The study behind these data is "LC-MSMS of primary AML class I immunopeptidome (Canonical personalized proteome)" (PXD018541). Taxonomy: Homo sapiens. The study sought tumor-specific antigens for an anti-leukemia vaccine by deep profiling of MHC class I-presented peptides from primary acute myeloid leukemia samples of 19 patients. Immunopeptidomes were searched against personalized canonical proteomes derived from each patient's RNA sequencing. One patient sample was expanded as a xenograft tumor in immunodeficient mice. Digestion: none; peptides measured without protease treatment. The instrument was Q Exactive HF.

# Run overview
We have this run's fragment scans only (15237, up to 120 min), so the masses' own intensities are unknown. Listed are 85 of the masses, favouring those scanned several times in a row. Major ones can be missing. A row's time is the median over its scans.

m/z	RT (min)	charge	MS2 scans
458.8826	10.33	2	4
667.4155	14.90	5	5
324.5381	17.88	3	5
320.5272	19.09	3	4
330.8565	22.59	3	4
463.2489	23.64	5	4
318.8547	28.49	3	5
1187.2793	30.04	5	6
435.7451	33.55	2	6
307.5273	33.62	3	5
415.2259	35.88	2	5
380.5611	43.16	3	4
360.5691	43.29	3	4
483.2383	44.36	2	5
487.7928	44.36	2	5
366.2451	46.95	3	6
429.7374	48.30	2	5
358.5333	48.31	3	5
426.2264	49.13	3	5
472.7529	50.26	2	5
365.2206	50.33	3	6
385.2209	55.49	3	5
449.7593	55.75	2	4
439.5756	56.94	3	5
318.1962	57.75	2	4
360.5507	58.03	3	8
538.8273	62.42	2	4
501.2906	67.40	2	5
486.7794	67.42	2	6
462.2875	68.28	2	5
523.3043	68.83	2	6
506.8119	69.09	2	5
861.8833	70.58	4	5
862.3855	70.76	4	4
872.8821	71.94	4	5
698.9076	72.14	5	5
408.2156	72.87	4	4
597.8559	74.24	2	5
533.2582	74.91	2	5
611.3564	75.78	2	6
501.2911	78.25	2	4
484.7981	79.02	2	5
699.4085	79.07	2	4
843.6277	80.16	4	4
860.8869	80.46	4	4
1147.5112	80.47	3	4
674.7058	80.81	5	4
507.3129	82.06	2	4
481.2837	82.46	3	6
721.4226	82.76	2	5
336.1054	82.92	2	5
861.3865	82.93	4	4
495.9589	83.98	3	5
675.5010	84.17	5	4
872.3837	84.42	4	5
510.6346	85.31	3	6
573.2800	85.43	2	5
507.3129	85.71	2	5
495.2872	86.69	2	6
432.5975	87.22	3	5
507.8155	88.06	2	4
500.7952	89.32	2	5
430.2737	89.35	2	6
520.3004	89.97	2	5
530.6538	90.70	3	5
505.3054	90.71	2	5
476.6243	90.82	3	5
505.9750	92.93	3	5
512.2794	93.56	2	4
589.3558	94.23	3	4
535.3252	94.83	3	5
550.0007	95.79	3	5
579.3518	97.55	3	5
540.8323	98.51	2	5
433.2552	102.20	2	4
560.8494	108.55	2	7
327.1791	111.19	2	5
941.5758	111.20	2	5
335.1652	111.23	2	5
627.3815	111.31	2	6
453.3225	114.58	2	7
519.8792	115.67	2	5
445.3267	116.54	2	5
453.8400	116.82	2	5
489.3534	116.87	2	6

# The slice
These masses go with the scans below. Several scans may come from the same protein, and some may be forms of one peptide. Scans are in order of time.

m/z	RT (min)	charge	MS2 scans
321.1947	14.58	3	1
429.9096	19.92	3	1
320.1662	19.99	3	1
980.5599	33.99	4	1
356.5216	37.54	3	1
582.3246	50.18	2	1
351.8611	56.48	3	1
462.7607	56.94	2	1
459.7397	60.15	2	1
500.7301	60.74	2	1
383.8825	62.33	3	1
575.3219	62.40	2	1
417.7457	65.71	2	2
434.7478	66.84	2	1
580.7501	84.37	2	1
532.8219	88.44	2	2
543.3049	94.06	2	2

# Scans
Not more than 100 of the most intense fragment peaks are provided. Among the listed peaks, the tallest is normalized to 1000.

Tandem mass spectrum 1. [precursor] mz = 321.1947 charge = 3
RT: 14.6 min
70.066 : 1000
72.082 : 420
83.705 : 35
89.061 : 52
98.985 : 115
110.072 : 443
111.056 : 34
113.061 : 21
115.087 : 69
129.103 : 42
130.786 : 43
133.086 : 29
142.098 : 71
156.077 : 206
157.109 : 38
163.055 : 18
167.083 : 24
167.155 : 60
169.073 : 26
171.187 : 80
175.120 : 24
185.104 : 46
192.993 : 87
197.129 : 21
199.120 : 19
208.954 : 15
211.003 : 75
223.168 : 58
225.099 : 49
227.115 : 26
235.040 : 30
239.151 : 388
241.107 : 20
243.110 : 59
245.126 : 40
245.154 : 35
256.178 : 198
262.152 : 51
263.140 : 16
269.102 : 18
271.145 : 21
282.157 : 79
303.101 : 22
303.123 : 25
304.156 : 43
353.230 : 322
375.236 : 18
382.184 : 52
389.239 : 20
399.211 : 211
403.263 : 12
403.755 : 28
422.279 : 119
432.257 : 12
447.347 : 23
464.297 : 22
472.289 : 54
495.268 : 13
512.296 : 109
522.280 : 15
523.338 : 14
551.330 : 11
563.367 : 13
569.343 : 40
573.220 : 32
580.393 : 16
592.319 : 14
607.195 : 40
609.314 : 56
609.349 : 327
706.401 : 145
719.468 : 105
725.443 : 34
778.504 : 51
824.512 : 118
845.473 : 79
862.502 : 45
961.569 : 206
Candidates:
- VRPPIRSH - 99%
Labelled peaks: 70.07 imm(P), 72.08 imm(V), 110.07 imm(H), 156.08 y1, 225.10 y2-18, 239.15 b2-17, 243.11 y2, 256.18 b2, 353.23 b3, 382.18 y3-17, 399.21 y3, 403.76 b7^2+, 464.30 internal RPPI, 495.27 y4-17, 512.30 y4, 551.33 internal PPIRS, 563.37 b5, 592.32 y5-17, 609.35 y5, 706.40 y6, 719.47 b6, 845.47 y7-17, 862.50 y7, 961.57 precursor

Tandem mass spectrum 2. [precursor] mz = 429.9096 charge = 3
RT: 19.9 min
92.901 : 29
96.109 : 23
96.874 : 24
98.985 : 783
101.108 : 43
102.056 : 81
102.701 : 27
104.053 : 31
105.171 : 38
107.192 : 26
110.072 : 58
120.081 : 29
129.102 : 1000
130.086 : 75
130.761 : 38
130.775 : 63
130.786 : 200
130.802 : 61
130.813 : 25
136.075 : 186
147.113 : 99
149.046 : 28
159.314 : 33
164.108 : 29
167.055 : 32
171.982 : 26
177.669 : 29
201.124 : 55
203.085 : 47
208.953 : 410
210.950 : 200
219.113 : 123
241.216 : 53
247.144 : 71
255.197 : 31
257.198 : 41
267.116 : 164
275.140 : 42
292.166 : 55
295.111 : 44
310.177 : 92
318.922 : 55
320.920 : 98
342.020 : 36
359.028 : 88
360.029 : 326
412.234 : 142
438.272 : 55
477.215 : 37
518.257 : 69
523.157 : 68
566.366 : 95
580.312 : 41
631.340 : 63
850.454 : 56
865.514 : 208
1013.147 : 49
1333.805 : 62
Candidates:
- KYMAEVKKYK - 99%
Labelled peaks: 101.11 a1, 102.06 imm(E), 104.05 imm(M), 129.10 y1-18, 130.09 y1-17, 136.08 imm(Y), 147.11 y1, 275.14 b2-17, 292.17 b2, 310.18 y2, 438.27 y3, 477.22 b4-17, 566.37 y4, 580.31 y9^2+, 850.45 b7, 865.51 y7

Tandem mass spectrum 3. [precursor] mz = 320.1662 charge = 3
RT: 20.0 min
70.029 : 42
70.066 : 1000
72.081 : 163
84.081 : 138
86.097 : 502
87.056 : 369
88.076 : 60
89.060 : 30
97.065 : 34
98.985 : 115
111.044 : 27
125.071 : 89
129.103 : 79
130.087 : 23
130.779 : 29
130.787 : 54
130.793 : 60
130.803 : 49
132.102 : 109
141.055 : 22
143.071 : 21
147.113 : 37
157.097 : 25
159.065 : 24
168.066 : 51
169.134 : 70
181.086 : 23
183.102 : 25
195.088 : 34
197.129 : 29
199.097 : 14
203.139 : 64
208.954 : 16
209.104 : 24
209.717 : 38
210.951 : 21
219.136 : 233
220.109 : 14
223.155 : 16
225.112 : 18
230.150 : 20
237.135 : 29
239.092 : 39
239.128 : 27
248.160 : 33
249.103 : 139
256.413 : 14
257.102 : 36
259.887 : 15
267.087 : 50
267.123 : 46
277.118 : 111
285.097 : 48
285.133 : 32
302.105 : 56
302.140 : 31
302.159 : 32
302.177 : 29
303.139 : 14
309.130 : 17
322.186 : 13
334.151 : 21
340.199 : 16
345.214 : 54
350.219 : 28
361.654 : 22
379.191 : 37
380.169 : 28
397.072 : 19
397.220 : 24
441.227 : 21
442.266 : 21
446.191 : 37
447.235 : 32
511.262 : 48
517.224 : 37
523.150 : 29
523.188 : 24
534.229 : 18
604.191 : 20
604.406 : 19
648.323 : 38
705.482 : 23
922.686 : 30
Candidates:
- NPVHNGHAL - 99%
Labelled peaks: 70.07 imm(P), 72.08 imm(V), 86.10 imm(L/I), 87.06 a1, 132.10 y1, 169.13 internal PV-28, 195.09 internal GH, 197.13 internal PV, 203.14 y2, 209.10 internal HA, 237.14 internal VH, 309.13 internal HNG, 322.19 y3-18, 340.20 y3, 380.17 internal NGHA, 397.22 y4, 446.19 internal HNGH, 511.26 y5, 648.32 y6

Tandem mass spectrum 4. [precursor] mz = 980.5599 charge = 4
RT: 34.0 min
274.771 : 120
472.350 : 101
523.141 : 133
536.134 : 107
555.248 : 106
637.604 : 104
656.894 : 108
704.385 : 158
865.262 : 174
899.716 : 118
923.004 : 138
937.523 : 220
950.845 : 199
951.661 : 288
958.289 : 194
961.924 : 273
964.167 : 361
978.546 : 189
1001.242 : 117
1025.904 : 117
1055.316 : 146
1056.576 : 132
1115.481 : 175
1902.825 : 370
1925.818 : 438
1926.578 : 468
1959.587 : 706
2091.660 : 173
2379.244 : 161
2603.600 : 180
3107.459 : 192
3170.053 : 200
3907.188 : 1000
Candidates: no reliable match

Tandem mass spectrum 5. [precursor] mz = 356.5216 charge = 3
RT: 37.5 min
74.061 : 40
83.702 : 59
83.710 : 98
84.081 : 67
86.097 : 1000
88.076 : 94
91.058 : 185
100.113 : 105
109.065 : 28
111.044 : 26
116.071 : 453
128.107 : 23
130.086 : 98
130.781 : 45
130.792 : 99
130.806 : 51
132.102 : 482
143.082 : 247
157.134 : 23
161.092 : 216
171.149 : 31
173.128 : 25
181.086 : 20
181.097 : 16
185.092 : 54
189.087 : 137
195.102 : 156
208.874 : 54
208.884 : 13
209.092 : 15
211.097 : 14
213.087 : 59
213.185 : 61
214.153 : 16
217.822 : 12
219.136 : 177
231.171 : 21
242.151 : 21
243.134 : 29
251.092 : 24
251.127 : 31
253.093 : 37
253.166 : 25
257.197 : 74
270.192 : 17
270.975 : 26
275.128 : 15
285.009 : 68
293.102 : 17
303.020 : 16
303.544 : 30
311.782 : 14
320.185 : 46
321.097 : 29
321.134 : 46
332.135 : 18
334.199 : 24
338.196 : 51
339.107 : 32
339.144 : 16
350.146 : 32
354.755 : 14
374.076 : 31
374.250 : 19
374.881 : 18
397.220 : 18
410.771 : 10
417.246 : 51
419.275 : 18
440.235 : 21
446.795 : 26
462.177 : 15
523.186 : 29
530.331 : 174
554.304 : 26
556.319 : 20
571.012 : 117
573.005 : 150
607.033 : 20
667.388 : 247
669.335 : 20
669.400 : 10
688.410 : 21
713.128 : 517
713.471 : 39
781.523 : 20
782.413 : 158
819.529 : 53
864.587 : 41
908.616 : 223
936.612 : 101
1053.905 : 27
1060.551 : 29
Candidates:
- STPDHIREI - 99%
Labelled peaks: 74.06 imm(T), 86.10 imm(L/I), 132.10 y1, 161.09 a2, 189.09 b2, 243.13 y2-18, 334.20 y5^2+, 350.15 internal PDH, 417.25 y3, 440.24 y7^2+, 530.33 y4, 667.39 y5, 782.41 y6

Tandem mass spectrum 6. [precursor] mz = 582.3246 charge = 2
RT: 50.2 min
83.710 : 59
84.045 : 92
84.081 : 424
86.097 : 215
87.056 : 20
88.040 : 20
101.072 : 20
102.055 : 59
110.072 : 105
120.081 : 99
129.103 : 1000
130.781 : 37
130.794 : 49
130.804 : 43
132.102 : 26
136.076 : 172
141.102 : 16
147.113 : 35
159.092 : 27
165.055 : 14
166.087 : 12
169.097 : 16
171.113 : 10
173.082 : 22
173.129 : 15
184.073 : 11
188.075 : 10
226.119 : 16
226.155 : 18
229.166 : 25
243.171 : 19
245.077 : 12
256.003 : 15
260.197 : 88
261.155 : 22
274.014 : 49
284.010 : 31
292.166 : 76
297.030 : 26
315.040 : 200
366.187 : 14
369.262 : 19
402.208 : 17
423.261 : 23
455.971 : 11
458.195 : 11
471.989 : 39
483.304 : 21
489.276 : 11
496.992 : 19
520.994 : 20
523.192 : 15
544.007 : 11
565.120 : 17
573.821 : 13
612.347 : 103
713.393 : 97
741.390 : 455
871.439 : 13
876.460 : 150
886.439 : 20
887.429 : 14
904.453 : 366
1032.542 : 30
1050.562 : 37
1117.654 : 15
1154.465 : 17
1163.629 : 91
Candidates:
- RVINEEYKI - 99%
Labelled peaks: 84.05 imm(E-18), 84.08 imm(K-17), 86.10 imm(L/I), 87.06 imm(N), 102.06 imm(E), 132.10 y1, 136.08 imm(Y), 243.17 y2-17, 260.20 y2, 369.26 b3, 423.26 y3, 483.30 b4, 612.35 b5, 713.39 a6, 741.39 b6, 876.46 a7, 886.44 b7-18, 887.43 b7-17, 904.45 b7, 1032.54 b8

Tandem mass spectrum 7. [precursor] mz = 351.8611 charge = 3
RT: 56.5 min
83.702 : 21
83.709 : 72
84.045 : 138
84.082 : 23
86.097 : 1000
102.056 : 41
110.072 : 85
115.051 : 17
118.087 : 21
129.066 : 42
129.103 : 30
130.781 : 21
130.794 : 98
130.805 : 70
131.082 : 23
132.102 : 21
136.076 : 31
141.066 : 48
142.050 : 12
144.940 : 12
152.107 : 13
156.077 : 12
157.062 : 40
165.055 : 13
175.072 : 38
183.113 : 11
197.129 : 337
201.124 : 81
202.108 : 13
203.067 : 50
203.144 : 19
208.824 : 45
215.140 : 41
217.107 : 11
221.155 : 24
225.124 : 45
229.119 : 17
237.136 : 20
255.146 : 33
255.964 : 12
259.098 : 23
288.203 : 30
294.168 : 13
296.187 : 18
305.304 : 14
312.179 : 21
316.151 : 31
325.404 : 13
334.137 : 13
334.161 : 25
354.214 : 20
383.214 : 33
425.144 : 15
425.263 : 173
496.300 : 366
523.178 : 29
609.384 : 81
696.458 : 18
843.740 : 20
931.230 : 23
Candidates:
- TVEDIAHRL - 99%
Labelled peaks: 84.05 imm(E-18), 86.10 imm(L/I), 102.06 imm(E), 110.07 imm(H), 132.10 y1, 183.11 b2-18, 201.12 b2, 229.12 internal VE, 288.20 y2, 294.17 internal HR, 425.26 y3, 496.30 y4, 609.38 y5

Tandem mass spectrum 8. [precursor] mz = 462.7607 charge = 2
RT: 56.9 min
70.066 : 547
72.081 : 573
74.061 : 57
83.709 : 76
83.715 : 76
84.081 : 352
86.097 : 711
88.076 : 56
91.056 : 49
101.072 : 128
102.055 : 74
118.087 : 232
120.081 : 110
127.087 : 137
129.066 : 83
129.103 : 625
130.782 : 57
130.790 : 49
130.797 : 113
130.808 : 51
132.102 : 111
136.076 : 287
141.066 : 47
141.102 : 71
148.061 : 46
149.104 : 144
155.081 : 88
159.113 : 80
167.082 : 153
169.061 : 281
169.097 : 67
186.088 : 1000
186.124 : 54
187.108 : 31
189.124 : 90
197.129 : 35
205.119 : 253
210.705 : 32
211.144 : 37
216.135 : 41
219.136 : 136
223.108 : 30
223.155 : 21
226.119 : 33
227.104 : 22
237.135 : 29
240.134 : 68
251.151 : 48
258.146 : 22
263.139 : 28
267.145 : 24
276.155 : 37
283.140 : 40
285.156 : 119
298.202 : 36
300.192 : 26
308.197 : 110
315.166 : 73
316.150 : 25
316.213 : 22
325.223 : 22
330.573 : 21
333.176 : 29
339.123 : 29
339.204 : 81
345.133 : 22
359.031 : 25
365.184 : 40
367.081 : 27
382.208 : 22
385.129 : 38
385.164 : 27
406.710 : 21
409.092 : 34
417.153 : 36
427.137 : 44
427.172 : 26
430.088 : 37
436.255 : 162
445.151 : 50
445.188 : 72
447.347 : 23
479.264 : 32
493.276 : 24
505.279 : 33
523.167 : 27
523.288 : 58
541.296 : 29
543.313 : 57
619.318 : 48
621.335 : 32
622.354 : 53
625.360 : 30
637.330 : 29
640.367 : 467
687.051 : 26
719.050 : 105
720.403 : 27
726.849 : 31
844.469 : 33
Candidates:
- GQVPPLQSV - 99%
Labelled peaks: 70.07 imm(P), 72.08 imm(V), 86.10 imm(L/I), 101.07 imm(Q), 118.09 y1, 169.06 b2-17, 186.09 b2, 187.11 y2-18, 197.13 internal VP, 205.12 y2, 211.14 internal PL, 267.15 b3-18, 285.16 b3, 308.20 internal PPL, 315.17 y3-18, 316.15 y3-17, 333.18 y3, 339.20 internal PLQ, 365.18 b4-17, 382.21 b4, 436.26 internal PPLQ, 479.26 b5, 523.29 internal PPLQS, 543.31 y5, 622.35 y6-18, 640.37 y6, 720.40 b7

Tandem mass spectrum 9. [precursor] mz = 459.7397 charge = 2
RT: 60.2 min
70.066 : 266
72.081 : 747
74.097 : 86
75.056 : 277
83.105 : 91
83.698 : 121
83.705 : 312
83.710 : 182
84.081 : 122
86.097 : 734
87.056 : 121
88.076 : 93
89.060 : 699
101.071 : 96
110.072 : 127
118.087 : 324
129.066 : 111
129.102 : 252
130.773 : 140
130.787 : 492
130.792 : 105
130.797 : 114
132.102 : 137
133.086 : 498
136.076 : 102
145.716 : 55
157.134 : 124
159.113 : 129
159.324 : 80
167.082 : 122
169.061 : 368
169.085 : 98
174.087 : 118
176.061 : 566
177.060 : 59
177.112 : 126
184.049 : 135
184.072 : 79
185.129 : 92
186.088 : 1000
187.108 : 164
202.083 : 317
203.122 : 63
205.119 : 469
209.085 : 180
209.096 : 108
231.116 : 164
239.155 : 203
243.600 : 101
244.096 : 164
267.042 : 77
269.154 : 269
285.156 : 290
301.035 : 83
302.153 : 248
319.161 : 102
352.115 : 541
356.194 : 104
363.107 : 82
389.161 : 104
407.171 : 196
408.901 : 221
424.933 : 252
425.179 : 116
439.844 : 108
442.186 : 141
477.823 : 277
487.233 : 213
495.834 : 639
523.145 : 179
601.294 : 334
Candidates:
- GQVMAINSV - 99%
Labelled peaks: 72.08 imm(V), 86.10 imm(L/I), 87.06 imm(N), 101.07 imm(Q), 118.09 y1, 169.06 b2-17, 186.09 b2, 187.11 y2-18, 205.12 y2, 285.16 b3, 302.15 internal VMA, 319.16 y3, 487.23 b5

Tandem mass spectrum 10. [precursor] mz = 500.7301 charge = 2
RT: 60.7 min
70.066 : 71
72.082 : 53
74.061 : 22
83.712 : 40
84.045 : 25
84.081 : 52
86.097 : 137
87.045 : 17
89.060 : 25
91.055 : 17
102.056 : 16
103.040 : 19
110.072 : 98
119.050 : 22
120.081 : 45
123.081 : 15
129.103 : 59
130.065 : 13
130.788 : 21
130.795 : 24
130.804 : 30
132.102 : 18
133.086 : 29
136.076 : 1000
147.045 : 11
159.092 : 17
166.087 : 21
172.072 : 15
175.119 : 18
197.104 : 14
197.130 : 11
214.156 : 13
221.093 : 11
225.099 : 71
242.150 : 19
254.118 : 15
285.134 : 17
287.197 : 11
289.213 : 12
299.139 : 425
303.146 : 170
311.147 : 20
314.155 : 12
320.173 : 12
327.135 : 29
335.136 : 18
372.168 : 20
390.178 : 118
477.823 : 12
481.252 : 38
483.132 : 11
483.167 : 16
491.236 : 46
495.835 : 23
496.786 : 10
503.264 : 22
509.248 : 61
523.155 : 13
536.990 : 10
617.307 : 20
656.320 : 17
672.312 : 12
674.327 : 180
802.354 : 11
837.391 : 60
Candidates:
- YYGNISHF - 99%
Labelled peaks: 86.10 imm(L/I), 110.07 imm(H), 120.08 imm(F), 136.08 imm(Y), 166.09 y1, 172.07 internal GN, 197.10 internal SH-28, 221.09 internal YG, 225.10 internal SH, 285.13 y2-18, 299.14 a2, 303.15 y2, 327.14 b2, 335.14 internal YGN, 372.17 y3-18, 390.18 y3, 503.26 y4, 617.31 y5, 656.32 y6-18, 674.33 y6, 837.39 y7

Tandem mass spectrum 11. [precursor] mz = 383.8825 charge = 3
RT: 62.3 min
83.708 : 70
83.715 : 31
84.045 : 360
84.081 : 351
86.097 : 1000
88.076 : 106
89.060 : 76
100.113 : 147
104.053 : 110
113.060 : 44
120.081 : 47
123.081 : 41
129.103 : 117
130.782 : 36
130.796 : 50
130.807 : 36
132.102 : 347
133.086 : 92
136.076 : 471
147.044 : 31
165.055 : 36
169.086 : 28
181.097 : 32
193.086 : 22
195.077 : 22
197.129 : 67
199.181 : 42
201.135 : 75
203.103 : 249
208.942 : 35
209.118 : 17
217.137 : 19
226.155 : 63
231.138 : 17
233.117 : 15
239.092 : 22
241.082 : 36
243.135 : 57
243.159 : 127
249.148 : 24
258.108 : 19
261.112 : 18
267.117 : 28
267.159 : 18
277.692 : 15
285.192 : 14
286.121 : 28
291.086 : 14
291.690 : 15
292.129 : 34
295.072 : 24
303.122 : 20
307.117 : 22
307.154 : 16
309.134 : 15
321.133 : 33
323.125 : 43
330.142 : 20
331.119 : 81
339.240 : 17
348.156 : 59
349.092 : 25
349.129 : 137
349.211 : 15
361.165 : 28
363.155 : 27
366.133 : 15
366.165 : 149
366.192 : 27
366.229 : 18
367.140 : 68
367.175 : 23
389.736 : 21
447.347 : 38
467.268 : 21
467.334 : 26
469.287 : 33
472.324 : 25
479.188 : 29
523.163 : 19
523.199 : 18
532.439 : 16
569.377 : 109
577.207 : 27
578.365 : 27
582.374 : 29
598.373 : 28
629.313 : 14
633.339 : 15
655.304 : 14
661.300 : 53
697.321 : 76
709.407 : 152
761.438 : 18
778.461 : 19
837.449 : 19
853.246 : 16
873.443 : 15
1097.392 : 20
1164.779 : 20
Candidates:
- KPKLMYQEL - 95%
Labelled peaks: 84.05 imm(E-18), 84.08 imm(K-17), 86.10 imm(L/I), 104.05 imm(M), 132.10 y1, 136.08 imm(Y), 226.16 b2, 243.14 y2-18, 339.24 internal PKL, 467.33 b4, 598.37 b5, 633.34 internal PKLMY, 761.44 b6

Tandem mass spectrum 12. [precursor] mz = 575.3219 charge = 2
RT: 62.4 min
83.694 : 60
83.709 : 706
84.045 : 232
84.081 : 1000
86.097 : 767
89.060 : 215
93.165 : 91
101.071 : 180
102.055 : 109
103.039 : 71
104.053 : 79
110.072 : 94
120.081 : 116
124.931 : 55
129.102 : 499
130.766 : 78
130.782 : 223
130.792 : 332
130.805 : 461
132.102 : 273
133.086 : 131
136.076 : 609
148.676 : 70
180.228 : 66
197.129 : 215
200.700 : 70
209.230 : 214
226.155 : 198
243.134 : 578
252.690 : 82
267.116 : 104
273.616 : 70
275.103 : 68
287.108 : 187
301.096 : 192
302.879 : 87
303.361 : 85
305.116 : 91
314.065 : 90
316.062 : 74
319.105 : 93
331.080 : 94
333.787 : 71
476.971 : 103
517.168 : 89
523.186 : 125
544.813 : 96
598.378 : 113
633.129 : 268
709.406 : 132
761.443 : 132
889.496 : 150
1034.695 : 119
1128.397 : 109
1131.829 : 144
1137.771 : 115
The same neutral mass as scan 11, in a different charge state and at about the same time. Recurring here: that scan's b2, b5, b6 and y1.
Candidates:
- KPKLMYQEL - 99%
Labelled peaks: 84.05 imm(E-18), 84.08 imm(K-17), 86.10 imm(L/I), 101.07 imm(Q), 102.06 imm(E), 104.05 imm(M), 132.10 y1, 136.08 imm(Y), 226.16 b2, 243.13 y2-18, 598.38 b5, 761.44 b6, 889.50 b7

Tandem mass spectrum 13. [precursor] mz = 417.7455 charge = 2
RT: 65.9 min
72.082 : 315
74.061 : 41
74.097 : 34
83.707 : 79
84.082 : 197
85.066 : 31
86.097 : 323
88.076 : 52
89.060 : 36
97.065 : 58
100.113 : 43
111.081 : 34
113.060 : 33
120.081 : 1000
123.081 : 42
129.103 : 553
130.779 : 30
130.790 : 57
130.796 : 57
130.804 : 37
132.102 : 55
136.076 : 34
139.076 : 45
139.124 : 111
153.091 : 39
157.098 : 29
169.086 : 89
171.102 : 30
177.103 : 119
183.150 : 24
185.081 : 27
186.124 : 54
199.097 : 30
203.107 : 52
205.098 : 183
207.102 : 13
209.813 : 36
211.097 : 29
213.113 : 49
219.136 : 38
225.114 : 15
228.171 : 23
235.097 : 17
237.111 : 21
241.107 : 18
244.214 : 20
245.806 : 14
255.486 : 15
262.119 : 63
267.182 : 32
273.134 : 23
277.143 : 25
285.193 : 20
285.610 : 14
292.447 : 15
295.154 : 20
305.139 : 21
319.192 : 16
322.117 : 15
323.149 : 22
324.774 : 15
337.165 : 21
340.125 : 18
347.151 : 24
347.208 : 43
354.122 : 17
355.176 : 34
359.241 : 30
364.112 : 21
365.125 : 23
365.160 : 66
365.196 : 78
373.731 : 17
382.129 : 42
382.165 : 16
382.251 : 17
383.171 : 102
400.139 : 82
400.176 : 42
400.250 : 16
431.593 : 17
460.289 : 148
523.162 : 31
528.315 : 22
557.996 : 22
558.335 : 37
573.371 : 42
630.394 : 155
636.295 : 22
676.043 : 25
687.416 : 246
Candidates:
- FGGLTRAL - 99%
Labelled peaks: 74.06 imm(T), 86.10 imm(L/I), 120.08 imm(F), 132.10 y1, 177.10 a2, 205.10 b2, 262.12 b3, 359.24 y3, 460.29 y4, 573.37 y5, 630.39 y6, 687.42 y7

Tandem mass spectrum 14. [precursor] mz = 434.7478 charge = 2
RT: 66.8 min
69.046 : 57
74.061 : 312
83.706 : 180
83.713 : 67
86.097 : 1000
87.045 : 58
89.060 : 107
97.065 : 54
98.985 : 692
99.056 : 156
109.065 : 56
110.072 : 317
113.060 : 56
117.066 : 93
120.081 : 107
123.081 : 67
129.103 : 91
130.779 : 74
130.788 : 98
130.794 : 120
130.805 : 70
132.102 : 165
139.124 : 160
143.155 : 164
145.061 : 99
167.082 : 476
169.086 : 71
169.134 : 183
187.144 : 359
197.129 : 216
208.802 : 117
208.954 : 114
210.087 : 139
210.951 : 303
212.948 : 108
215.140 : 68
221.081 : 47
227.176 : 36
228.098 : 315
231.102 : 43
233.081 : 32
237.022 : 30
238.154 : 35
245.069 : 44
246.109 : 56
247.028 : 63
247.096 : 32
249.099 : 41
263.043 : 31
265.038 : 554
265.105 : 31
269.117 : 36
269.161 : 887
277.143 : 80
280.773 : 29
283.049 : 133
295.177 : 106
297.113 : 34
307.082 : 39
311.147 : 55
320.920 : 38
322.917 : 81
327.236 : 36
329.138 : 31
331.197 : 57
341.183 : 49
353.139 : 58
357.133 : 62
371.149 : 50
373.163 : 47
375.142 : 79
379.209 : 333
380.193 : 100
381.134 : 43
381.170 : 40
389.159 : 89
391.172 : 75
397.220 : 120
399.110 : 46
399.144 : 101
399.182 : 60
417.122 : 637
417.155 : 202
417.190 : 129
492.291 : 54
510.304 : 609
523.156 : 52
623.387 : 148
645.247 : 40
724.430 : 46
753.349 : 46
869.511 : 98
Candidates:
- GSTILQHI - 99%
Labelled peaks: 74.06 imm(T), 86.10 imm(L/I), 110.07 imm(H), 117.07 a2, 132.10 y1, 145.06 b2, 228.10 b3-18, 246.11 b3, 269.16 y2, 341.18 b4-18, 379.21 y3-18, 380.19 y3-17, 397.22 y3, 492.29 y4-18, 510.30 y4, 623.39 y5, 724.43 y6

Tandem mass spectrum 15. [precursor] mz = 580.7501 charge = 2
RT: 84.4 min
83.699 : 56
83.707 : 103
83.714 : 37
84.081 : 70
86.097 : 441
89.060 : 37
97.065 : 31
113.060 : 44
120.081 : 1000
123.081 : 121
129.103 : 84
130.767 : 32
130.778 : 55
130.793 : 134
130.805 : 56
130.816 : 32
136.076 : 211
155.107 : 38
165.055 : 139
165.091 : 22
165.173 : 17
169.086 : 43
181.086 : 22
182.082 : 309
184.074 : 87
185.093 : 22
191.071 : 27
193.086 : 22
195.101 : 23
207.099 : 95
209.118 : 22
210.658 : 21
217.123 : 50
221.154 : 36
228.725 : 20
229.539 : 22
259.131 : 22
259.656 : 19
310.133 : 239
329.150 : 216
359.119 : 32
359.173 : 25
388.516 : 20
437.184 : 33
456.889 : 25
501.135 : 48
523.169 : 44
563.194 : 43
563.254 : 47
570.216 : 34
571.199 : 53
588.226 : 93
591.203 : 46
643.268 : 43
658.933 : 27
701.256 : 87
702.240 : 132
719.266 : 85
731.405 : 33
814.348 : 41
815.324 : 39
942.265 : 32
Candidates:
- QTEDNMLFY - 99%
Labelled peaks: 86.10 imm(L/I), 120.08 imm(F), 136.08 imm(Y), 182.08 y1, 329.15 y2, 359.12 internal EDN, 359.17 internal NML, 570.22 b5-18, 571.20 b5-17, 588.23 b5, 701.26 b6-18, 702.24 b6-17, 719.27 b6, 814.35 b7-18, 815.32 b7-17

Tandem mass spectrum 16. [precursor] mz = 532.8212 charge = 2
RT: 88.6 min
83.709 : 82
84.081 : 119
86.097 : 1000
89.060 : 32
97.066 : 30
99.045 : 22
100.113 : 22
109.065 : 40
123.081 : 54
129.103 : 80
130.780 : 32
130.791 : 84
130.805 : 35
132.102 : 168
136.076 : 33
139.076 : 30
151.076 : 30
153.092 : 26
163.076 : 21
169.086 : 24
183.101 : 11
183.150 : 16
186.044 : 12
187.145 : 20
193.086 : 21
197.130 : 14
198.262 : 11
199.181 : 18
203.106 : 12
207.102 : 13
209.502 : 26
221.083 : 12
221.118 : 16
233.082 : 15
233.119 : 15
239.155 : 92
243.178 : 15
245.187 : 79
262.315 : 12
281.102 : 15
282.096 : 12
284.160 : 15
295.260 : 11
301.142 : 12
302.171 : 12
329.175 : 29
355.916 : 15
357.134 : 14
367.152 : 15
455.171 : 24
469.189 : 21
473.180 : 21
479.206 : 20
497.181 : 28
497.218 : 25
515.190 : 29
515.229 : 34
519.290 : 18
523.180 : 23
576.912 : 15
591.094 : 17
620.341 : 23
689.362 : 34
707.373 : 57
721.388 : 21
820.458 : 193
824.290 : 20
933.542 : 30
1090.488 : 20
Candidates:
- KQYVTSLLL - 99%
Labelled peaks: 84.08 imm(K-17), 86.10 imm(L/I), 132.10 y1, 136.08 imm(Y), 245.19 y2, 284.16 internal TSL-18, 302.17 internal TSL, 519.29 b4, 620.34 b5, 689.36 b6-18, 707.37 b6, 820.46 b7, 933.54 b8

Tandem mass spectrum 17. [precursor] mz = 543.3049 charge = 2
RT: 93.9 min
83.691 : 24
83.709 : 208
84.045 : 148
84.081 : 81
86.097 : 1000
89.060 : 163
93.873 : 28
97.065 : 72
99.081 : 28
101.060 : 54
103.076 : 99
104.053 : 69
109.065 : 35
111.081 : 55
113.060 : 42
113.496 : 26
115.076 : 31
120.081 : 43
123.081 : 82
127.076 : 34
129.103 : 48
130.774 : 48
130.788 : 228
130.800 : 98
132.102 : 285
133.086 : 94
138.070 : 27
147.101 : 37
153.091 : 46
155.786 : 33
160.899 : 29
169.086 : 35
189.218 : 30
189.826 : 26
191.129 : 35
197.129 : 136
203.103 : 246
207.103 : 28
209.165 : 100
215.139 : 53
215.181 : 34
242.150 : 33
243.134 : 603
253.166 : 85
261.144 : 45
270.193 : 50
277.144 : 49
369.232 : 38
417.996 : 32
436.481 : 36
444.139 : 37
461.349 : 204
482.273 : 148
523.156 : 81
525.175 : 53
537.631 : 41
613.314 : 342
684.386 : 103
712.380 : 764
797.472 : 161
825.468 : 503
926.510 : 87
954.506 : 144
Candidates:
- LRPDMVLEL - 99%
Labelled peaks: 84.05 imm(E-18), 86.10 imm(L/I), 104.05 imm(M), 132.10 y1, 243.13 y2-18, 253.17 b2-17, 261.14 y2, 270.19 b2, 482.27 b4, 613.31 b5, 684.39 a6, 712.38 b6, 797.47 a7, 825.47 b7, 926.51 a8, 954.51 b8

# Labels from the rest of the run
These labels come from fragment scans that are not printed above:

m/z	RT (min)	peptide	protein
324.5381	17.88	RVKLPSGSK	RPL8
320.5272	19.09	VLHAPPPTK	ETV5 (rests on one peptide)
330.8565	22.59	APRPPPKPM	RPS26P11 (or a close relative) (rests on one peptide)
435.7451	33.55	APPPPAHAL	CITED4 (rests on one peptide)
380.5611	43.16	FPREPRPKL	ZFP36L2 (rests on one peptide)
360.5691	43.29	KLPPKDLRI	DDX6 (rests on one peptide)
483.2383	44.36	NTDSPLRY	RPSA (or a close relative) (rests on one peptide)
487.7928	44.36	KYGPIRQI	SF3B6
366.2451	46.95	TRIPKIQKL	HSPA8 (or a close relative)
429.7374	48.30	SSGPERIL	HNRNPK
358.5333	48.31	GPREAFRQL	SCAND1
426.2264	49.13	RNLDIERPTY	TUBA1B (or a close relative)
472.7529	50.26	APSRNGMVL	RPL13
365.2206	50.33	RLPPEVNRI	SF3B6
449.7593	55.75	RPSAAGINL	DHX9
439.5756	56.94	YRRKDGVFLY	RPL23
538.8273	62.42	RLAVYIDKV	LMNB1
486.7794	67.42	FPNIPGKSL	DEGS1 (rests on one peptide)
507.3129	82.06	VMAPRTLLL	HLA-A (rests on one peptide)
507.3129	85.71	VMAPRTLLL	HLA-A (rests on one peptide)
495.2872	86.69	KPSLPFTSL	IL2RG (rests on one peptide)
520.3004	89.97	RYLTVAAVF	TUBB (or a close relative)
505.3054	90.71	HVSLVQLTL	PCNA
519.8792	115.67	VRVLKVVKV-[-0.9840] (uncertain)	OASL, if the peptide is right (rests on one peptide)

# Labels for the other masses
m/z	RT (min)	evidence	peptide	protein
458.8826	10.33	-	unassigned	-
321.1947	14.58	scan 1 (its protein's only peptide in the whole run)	VRPPIRSH	CKAP2 (rests on one peptide)
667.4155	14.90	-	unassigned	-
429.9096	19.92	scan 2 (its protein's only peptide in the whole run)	KYMAEVKKYK	TRIR (rests on one peptide)
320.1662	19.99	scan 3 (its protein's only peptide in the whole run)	NPVHNGHAL	PAPSS1 (or a close relative) (rests on one peptide)
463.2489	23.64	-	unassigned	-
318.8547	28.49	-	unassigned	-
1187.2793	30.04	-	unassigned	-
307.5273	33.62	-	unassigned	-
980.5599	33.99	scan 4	unassigned	-
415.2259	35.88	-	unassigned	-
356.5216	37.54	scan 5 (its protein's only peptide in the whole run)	STPDHIREI	MTR (rests on one peptide)
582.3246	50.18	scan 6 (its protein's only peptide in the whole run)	RVINEEYKI	RBBP4 (or a close relative) (rests on one peptide)
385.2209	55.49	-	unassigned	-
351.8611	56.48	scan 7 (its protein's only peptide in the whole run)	TVEDIAHRL	ATP12A (rests on one peptide)
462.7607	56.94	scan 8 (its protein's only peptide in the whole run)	GQVPPLQSV	AGFG2 (rests on one peptide)
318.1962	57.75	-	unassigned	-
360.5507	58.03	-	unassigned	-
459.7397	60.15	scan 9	GQVMAINSV	TASL
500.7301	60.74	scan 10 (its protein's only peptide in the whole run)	YYGNISHF	SUV39H1 (rests on one peptide)
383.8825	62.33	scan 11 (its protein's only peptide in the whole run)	KPKLMYQEL	PLD3 (rests on one peptide)
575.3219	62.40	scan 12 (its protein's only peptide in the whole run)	KPKLMYQEL	PLD3 (rests on one peptide)
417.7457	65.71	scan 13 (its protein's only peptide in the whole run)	FGGLTRAL	REXO4 (rests on one peptide)
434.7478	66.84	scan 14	GSTILQHI	STAT6
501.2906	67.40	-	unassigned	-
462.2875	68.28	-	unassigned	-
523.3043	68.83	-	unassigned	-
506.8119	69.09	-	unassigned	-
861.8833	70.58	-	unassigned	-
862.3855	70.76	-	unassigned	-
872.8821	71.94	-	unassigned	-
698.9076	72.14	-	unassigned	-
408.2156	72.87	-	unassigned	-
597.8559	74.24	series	probably an ethoxylated polymer, in a series with steps of C2H4O	-
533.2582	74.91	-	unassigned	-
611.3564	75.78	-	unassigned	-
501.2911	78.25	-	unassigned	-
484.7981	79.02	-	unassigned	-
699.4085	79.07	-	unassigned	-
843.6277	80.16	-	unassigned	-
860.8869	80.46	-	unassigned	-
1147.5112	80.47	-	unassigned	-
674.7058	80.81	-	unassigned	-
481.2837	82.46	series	probably an ethoxylated polymer, in a series with steps of C2H4O	-
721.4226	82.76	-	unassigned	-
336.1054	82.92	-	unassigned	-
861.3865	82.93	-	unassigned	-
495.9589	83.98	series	probably an ethoxylated polymer, in a series with steps of C2H4O	-
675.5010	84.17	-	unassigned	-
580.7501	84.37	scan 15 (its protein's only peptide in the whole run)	QTEDNMLFY	RMC1 (rests on one peptide)
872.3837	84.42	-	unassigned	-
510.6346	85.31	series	probably an ethoxylated polymer, in a series with steps of C2H4O	-
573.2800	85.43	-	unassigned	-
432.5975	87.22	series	probably an ethoxylated polymer, in a series with steps of C2H4O	-
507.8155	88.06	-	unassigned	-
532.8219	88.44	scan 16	KQYVTSLLL	STAT6
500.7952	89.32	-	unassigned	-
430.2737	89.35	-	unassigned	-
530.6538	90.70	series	probably an ethoxylated polymer, in a series with steps of C2H4O	-
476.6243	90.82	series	probably an ethoxylated polymer, in a series with steps of C2H4O	-
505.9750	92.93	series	probably an ethoxylated polymer, in a series with steps of C2H4O	-
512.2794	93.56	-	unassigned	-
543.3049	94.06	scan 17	LRPDMVLEL	CLTCL1
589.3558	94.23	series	probably an ethoxylated polymer, in a series with steps of C2H4O	-
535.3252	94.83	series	probably an ethoxylated polymer, in a series with steps of C2H4O	-
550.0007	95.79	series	probably an ethoxylated polymer, in a series with steps of C2H4O	-
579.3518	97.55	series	probably an ethoxylated polymer, in a series with steps of C2H4O	-
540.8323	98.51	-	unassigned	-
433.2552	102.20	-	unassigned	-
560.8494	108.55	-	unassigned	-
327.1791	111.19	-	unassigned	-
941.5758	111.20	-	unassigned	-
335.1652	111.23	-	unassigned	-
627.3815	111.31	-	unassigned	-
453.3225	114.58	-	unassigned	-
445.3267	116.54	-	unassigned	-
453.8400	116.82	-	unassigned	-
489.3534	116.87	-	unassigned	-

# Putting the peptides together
- Scans 14 and 16: 2 peptides of Signal transducer and activator of transcription 6 (STAT6, P42226). These scans cover residues 74-81 and 544-552 of its 847 residues.